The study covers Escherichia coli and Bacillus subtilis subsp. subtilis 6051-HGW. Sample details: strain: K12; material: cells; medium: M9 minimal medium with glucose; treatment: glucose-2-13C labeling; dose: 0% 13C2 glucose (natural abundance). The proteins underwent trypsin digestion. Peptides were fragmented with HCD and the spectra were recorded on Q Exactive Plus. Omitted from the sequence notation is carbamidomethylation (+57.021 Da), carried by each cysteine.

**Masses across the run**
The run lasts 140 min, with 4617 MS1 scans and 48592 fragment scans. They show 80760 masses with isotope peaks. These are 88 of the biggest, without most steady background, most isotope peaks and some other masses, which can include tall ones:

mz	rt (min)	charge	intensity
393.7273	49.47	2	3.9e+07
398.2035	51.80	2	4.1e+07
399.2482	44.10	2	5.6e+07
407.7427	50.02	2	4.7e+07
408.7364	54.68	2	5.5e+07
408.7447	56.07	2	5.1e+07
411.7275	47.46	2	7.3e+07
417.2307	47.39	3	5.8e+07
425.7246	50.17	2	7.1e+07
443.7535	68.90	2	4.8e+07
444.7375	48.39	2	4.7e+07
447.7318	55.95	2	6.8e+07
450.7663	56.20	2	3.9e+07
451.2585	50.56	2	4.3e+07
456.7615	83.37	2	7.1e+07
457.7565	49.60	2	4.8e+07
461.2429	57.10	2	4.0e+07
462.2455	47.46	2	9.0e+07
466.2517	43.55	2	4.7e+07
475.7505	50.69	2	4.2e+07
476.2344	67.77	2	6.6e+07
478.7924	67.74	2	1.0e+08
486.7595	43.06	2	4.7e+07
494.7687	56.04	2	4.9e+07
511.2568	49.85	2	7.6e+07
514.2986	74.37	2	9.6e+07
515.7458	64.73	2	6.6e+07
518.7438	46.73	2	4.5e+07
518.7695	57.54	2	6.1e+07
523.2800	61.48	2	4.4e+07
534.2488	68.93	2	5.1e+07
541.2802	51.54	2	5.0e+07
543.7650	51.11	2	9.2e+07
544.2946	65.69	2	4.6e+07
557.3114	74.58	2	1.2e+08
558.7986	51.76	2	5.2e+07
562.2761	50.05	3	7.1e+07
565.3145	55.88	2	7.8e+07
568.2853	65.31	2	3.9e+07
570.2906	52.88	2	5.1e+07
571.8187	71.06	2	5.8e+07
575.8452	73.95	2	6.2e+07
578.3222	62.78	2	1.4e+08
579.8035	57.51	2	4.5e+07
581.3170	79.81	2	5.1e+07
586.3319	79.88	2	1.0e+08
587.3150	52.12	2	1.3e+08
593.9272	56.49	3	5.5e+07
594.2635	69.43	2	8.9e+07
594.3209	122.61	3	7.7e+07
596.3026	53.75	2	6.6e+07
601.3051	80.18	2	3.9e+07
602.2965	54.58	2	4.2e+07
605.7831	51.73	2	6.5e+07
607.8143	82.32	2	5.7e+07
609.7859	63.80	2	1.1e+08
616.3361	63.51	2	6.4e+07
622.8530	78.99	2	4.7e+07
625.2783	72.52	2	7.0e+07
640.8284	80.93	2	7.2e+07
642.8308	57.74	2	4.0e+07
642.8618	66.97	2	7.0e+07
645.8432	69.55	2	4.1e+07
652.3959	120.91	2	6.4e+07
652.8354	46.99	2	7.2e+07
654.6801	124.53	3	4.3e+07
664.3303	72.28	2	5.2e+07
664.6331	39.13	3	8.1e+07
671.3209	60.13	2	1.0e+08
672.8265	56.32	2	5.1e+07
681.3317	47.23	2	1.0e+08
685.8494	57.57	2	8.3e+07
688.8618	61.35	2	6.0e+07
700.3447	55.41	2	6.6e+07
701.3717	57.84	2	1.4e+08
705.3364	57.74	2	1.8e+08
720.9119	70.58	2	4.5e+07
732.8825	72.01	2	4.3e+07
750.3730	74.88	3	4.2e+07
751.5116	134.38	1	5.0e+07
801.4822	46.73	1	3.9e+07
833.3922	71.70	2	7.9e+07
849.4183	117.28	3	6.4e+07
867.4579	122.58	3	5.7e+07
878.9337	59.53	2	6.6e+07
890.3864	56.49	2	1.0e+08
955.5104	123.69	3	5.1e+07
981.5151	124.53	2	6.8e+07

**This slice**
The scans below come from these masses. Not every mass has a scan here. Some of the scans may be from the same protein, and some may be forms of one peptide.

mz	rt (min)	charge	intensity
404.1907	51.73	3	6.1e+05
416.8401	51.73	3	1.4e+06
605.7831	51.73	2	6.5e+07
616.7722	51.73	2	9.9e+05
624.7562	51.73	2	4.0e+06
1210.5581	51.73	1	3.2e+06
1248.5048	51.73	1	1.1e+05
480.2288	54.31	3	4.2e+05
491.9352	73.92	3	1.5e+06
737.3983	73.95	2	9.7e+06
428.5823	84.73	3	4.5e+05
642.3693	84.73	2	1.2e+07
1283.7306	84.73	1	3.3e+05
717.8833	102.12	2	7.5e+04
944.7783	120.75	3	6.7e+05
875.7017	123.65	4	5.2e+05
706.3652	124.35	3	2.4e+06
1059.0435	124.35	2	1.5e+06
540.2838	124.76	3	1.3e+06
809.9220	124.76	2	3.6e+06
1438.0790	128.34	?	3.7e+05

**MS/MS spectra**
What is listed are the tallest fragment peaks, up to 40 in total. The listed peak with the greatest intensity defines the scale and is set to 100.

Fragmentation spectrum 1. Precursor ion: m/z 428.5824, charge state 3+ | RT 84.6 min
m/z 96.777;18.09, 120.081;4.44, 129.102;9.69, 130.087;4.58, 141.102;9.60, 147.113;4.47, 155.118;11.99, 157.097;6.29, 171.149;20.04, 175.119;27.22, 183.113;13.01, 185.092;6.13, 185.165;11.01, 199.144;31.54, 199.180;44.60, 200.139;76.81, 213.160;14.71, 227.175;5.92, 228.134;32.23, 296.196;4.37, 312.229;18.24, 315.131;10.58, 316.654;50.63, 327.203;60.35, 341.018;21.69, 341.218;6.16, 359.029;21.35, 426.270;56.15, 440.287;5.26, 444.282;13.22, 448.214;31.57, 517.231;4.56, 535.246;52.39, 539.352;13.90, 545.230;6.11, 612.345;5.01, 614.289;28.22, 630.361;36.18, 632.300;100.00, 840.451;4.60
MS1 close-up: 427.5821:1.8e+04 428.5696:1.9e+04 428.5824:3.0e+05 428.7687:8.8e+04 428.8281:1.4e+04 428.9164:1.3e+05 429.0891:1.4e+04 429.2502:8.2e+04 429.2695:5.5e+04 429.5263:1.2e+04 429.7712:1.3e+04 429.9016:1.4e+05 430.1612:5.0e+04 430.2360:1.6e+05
Match: NIVVILPSSGER
Probability: 0.99
Source protein: Cysteine synthase A (cysK, P0ABK6)
Explained peaks: y6 632.300, a2 200.139, b3 327.203, b4 426.270, y5 535.246, y6²⁺ 316.654, int. IL-CO 199.180, b2 228.134, y4 448.214, int. VV 199.144, y6-H2O 614.289, y1 175.119, int. VV-CO 171.149, int. IVV 312.229, int. IV 213.160, b5 539.352, int. IV-CO 185.165, int. PS-CO 157.097, int. PS 185.092, int. IL 227.175, y8-H2O 840.451, y5-H2O 517.231

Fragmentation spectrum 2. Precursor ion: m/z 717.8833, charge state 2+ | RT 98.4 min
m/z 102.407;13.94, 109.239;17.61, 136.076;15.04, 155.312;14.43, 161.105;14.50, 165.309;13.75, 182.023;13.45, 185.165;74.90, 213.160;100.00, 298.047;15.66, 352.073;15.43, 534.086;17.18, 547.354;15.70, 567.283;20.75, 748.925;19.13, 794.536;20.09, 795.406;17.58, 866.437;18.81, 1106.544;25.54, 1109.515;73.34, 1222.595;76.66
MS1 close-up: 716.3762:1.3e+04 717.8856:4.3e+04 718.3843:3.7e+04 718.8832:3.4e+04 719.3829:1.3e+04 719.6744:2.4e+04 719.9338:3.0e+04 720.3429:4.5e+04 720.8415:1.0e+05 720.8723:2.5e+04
Match: IVLGGEALDGFTSR
Probability: 0.90
Source protein: NADPH-dependent ferric-chelate reductase (yqjH, Q46871)
Explained peaks: b2 213.160, y12 1222.595, a2 185.165, y11 1109.515, y5 567.283, y8 866.437, y7 795.406

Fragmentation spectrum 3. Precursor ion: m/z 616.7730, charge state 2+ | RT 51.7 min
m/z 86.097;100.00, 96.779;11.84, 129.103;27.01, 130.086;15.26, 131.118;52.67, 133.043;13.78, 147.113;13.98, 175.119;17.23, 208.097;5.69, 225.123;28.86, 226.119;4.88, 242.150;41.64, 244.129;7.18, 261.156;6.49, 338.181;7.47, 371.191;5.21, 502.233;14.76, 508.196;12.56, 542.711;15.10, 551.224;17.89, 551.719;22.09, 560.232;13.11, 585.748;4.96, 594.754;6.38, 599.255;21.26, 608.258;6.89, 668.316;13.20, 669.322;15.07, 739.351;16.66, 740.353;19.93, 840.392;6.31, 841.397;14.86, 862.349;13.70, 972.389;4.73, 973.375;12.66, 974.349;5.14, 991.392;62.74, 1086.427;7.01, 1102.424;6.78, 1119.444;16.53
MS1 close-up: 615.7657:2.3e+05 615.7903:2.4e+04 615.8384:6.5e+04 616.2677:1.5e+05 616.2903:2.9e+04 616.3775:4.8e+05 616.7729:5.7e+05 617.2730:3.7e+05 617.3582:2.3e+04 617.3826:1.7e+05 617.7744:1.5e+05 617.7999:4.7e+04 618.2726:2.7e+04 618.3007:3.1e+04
Match: LQEDESFTNK plus a sodium ion in place of a proton (+21.982 Da), site not determined
Probability: 0.90
Source protein: Cysteine synthase A (cysK, P0ABK6)
Explained peaks: immonium L/I 86.097, y8 991.392, b2 242.150, b2-NH3 225.123, y1-H2O 129.103, y9-NH3²⁺ 551.719, y9-H2O²⁺ 551.224, y9 1119.444, y1-NH3 130.086, y1 147.113, y7 862.349, y9²⁺ 560.232, y8-H2O 973.375, b4 508.196, y2-NH3 244.129, b9 1086.427, prec-NH3²⁺ 608.258, y9-NH3 1102.424, y2 261.156, b3 371.191, b8 972.389

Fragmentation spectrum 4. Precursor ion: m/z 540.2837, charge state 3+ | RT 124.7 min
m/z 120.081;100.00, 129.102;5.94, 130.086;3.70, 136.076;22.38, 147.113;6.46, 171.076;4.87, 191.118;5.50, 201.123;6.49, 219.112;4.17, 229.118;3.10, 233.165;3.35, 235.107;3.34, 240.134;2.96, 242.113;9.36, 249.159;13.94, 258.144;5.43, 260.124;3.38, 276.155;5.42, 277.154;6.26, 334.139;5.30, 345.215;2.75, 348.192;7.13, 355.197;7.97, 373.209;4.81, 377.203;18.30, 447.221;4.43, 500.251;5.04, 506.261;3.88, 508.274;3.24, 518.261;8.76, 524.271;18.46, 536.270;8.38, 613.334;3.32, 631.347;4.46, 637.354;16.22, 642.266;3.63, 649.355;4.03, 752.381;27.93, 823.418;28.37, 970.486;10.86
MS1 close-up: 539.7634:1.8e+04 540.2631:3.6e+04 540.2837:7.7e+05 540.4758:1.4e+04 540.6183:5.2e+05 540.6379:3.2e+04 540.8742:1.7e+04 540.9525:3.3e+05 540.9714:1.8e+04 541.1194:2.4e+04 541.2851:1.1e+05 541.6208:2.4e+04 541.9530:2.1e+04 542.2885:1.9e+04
Match: YLSTALFADLFTEK
Probability: 0.99
Source protein: Cysteine synthase A (cysK, P0ABK6)
Explained peaks: immonium F 120.081, y7 823.418, y6 752.381, immonium Y 136.076, y4 524.271, y3 377.203, y5 637.354, a2 249.159, y8 970.486, int. STA-H2O 242.113, b5-H2O 518.261, b5 536.270, int. LS 201.123, y1 147.113, b2 277.154, y1-H2O 129.102, int. FA-CO 191.118, y2-H2O 258.144, y2 276.155, int. FAD 334.139, int. LSTA 373.209, b6-H2O 631.347, b4-H2O 447.221, int. FA 219.112, b6 649.355, y4-H2O 506.261, y1-NH3 130.086, int. STA 260.124, a5 508.274, int. DL 229.118

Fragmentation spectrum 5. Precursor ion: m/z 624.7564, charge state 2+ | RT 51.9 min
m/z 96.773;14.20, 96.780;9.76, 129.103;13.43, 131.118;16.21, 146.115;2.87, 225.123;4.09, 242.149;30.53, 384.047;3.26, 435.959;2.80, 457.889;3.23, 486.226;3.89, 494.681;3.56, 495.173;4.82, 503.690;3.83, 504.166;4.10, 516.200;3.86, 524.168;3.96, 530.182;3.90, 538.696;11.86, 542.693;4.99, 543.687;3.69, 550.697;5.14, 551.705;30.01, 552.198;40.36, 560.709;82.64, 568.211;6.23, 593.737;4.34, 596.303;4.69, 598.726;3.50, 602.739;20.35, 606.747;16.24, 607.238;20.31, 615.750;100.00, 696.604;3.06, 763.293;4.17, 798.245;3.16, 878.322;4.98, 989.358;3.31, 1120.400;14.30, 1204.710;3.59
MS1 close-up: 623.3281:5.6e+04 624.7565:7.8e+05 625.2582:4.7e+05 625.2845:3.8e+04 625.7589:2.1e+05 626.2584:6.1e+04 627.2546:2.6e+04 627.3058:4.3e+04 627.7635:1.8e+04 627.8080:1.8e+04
Against scan 3, this peptide measures about 15.97 Da heavier. Recurring here: scan 3's b2. Shifted by that mass, divided by the ion's charge: scan 3's y7 to 878.322, y9²⁺ to 568.211.
Match: LQEDESFTNK with a calcium ion in place of two protons (+37.947 Da); the site is not settled
Probability: 0.90
Source protein: Cysteine synthase A (cysK, P0ABK6)
Explained peaks: prec-H2O²⁺ 615.750, b2 242.149, y1-H2O 129.103, y9²⁺ 568.211, y7 878.322, y8-H2O²⁺ 495.173, y5 596.303, y6 763.293, b2-NH3 225.123, b4 486.226, y8-H2O 989.358

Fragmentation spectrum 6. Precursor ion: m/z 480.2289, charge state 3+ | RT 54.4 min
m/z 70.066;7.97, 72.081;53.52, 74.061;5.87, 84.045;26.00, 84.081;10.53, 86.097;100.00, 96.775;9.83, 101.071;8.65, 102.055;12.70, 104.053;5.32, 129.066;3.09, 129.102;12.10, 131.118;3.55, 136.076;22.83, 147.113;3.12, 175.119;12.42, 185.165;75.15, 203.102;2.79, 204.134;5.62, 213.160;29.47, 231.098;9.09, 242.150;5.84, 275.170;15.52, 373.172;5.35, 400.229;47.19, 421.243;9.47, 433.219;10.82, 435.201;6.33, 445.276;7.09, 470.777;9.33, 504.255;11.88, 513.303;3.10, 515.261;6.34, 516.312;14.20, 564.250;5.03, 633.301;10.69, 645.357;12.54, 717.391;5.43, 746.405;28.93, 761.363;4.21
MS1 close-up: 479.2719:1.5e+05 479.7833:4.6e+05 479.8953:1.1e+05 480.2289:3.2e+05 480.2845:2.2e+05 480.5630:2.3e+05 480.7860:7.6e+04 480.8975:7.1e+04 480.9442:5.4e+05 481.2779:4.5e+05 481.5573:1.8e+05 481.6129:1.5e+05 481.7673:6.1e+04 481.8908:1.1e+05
Match: RFEAEQYDPQR
Probability: 0.99
Source protein: NADPH-dependent ferric-chelate reductase (yqjH, Q46871)
Explained peaks: y3 400.229, immonium E-H2O 84.045, immonium Y 136.076, immonium E 102.055, y1 175.119, b4 504.255, b3 433.219, b5 633.301, immonium Q 101.071, immonium P 70.066, y4 515.261, b6 761.363
Probably co-isolated: VLTEAAVAGK/2 at m/z 479.78, with y1 147.113, y2 204.134, b2 213.160, y3 275.170, y5 445.276, y6 516.312, y7 645.357, y8 746.405

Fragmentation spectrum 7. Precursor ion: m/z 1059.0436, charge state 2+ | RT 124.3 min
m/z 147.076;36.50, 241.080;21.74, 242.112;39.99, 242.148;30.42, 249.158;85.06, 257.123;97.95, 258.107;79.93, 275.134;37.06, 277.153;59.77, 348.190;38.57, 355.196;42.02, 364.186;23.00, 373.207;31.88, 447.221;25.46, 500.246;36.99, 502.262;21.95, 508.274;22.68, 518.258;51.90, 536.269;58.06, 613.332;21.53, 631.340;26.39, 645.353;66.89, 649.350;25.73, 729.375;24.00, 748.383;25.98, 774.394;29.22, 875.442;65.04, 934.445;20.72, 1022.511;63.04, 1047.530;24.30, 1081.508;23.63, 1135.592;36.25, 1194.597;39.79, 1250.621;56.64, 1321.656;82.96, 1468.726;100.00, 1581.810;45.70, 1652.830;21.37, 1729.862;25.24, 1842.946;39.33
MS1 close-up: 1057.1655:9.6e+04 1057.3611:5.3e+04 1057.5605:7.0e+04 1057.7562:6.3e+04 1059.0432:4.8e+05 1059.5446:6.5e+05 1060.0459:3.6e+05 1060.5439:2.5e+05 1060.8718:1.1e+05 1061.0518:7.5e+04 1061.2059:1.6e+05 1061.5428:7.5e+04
Relative to scan 4, this peptide measures about 498.24 Da heavier. Recurring here: scan 4's b2, b5 and b6. Moved by the same mass: scan 4's y1 to 645.353 (y5 here), y2 to 774.394 (y6 here), y3 to 875.442 (y7 here), y4 to 1022.511 (y8 here), y5 to 1135.592 (y9 here).
Match: YLSTALFADLFTEKELQQ
Probability: 0.99
Source protein: Cysteine synthase A (cysK, P0ABK6)
Explained peaks: y12 1468.726, y2-H2O 257.123, a2 249.158, y11 1321.656, y2-NH3 258.107, y5 645.353, y7 875.442, y8 1022.511, b2 277.153, b5 536.269, y10 1250.621, b5-H2O 518.258, y13 1581.810, b16 1842.946, y2 275.134, y1 147.076, y9 1135.592, int. LSTA 373.207, int. LQ 242.148, y6 774.394, b6-H2O 631.340, b6 649.350, b4-H2O 447.221, b15 1729.862, b3 364.186, a5 508.274

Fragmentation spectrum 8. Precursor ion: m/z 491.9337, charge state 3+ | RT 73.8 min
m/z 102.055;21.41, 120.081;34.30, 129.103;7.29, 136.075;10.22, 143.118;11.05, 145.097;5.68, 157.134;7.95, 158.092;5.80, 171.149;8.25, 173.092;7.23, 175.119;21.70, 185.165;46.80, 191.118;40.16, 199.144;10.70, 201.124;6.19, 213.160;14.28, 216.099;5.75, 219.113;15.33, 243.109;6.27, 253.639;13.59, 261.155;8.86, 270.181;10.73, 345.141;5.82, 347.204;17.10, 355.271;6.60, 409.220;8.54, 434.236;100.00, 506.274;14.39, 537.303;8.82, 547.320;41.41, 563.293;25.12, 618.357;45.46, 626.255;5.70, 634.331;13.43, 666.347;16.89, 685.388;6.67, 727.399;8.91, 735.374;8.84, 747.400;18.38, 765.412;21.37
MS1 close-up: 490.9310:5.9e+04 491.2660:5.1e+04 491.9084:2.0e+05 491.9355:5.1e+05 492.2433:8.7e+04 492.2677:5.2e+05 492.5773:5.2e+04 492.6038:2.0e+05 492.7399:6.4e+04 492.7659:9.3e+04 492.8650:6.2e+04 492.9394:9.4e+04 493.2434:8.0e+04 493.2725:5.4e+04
Match: VIGITNEEAISTAR
Probability: 0.99
Source protein: Cysteine synthase A (cysK, P0ABK6)
Explained peaks: y4 434.236, a2 185.165, y6 618.357, y5 547.320, y1 175.119, immonium E 102.055, y7 747.400, y3 347.204, b2 213.160, b3 270.181, b7 727.399, int. TA 173.092, int. IS 201.124, int. TNE 345.141, y1-NH3 158.092, int. TN 216.099, int. TA-CO 145.097
Probably co-isolated: NQYYGITAGPAYR/3 at m/z 491.91, with b2 243.109, y3 409.220, y4 506.274, y5 563.293, b5 626.255, y6 634.331, y7 735.374

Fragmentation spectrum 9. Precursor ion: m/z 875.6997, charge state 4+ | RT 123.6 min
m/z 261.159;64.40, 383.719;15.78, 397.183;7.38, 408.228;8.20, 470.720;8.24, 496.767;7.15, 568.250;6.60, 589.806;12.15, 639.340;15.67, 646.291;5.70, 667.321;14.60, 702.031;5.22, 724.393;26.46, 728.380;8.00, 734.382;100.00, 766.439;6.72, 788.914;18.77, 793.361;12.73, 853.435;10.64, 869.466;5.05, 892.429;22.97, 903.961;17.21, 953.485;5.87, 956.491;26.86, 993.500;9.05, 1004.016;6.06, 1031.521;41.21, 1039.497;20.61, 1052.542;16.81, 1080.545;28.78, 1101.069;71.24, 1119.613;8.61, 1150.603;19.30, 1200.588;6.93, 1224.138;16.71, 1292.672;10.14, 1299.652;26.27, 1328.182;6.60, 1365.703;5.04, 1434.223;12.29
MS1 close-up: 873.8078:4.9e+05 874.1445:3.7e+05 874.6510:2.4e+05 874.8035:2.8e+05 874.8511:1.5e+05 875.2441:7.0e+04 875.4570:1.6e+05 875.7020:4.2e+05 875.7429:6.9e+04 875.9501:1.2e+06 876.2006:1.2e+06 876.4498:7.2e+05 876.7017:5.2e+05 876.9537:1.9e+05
Match: LFFPQPDAHFVPPTVTEEGIVWPEGPRPPSR
Probability: 0.99
Source protein: NADPH-dependent ferric-chelate reductase (yqjH, Q46871)
Explained peaks: y20³⁺ 734.382, y20²⁺ 1101.069, b2 261.159, y28³⁺ 1031.521, y29³⁺ 1080.545, y26³⁺ 956.491, y13²⁺ 724.393, b11 1299.652, y21²⁺ 1150.603, y14²⁺ 788.914, y16²⁺ 903.961, y19²⁺ 1052.542, y22²⁺ 1224.138, y7²⁺ 383.719, y11²⁺ 639.340, int. PDAHFV 667.321, y26²⁺ 1434.223, y10²⁺ 589.806, y15²⁺ 853.435, y23²⁺ 1292.672, b3 408.228, y9²⁺ 496.767, b10 1200.588, y24²⁺ 1328.182, int. PDAHF 568.250, y18²⁺ 1004.016, y17²⁺ 953.485, int. PQPDAH 646.291, y19³⁺ 702.031

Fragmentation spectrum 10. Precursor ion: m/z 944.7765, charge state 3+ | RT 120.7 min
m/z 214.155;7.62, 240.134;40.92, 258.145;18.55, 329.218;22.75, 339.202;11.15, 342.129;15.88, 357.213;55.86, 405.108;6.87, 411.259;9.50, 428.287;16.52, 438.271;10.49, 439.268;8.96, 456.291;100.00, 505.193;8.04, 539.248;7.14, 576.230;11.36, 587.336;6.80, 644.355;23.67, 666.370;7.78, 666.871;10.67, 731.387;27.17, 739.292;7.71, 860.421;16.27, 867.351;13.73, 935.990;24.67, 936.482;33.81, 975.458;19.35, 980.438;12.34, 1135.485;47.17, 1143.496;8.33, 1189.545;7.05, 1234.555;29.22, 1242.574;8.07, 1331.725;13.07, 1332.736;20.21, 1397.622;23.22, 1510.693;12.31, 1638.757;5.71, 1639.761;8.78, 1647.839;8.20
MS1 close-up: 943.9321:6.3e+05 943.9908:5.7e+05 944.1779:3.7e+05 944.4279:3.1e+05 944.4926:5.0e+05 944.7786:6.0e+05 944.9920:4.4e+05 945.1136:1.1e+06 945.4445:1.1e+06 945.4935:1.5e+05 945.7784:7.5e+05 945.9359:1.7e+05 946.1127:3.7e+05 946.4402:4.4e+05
Match: GSLVVPEDYAYQLYVCDESGMPALR
Probability: 0.99
Source protein: NADPH-dependent ferric-chelate reductase (yqjH, Q46871)
Explained peaks: y4 456.291, b4 357.213, y10 1135.485, b3-H2O 240.134, y11 1234.555, y7 731.387, y6 644.355, y12 1397.622, a4 329.218, y9 975.458, b3 258.145, y8 860.421, int. PED 342.129, y13 1510.693, int. PEDYA 576.230, b4-H2O 339.202, b5-H2O 438.271, y4-NH3 439.268, y14 iso1 1639.761, int. PEDY 505.193, int. PEDYAY 739.292, int. CDE 405.108, y5 587.336, y14 1638.757

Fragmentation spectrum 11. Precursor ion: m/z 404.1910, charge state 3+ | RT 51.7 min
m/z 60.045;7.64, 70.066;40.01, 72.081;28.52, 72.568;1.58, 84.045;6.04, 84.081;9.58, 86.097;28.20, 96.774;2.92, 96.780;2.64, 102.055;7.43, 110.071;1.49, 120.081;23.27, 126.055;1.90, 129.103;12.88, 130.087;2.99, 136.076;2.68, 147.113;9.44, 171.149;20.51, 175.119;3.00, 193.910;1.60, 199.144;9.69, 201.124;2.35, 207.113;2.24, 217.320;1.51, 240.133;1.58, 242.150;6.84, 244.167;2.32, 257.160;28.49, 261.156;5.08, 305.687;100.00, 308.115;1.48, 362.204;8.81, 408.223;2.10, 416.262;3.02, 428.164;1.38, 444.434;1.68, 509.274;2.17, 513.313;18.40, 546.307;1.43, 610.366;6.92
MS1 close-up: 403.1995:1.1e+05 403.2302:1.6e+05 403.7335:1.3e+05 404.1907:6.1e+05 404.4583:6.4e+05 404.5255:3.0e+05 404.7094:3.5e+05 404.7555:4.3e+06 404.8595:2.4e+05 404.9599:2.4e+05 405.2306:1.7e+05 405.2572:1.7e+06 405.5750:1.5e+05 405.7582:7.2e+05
Relative to scan 3, this peptide measures about 21.98 Da lighter. The peaks in common include scan 3's b2, y1 and y2.
Match: LQEDESFTNK
Probability: 0.99
Source protein: Cysteine synthase A (cysK, P0ABK6)
Explained peaks: immonium L/I 86.097, immonium F 120.081, y1-H2O 129.103, immonium K-NH3 84.081, y1 147.113, y3 362.204, immonium S 60.045, immonium E 102.055, b2 242.150, immonium E-H2O 84.045, y2 261.156, y1-NH3 130.087, y4 509.274

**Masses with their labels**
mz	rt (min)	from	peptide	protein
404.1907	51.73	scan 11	LQEDESFTNK	cysK
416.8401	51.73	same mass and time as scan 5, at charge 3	LQEDESFTNK plus a calcium ion in place of two protons (+37.947 Da), site not determined	cysK
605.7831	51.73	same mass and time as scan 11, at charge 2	LQEDESFTNK	cysK
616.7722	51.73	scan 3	LQEDESFTNK + a sodium ion in place of a proton (+21.982 Da) (site open)	cysK
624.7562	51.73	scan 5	LQEDESFTNK, carrying a calcium ion in place of two protons (+37.947 Da) at an undetermined site	cysK
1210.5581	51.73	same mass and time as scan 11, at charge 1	LQEDESFTNK	cysK
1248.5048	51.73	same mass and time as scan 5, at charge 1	LQEDESFTNK with a calcium ion in place of two protons (+37.947 Da); the site is not settled	cysK
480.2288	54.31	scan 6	RFEAEQYDPQR	yqjH
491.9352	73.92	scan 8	VIGITNEEAISTAR	cysK
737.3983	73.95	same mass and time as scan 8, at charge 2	VIGITNEEAISTAR	cysK
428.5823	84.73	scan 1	NIVVILPSSGER	cysK
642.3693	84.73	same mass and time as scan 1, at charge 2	NIVVILPSSGER	cysK
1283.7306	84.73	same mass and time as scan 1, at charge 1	NIVVILPSSGER	cysK
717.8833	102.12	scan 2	IVLGGEALDGFTSR	yqjH
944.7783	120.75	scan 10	GSLVVPEDYAYQLYVCDESGMPALR	yqjH
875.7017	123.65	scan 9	LFFPQPDAHFVPPTVTEEGIVWPEGPRPPSR	yqjH
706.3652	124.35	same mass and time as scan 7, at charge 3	YLSTALFADLFTEKELQQ	cysK
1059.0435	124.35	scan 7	YLSTALFADLFTEKELQQ	cysK
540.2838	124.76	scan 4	YLSTALFADLFTEK	cysK
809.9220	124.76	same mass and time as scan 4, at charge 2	YLSTALFADLFTEK	cysK
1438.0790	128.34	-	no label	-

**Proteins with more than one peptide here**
- Scans 1, 3, 4, 5, 7, 8 and 11: 5 peptides of Cysteine synthase A (cysK, P0ABK6). These scans cover residues 247-260 and 284-323 of its 323 residues.
- Scans 2, 6, 9 and 10: 4 peptides of NADPH-dependent ferric-chelate reductase (yqjH, Q46871). These scans cover residues 35-48, 56-86, 131-155 and 234-244 of its 254 residues.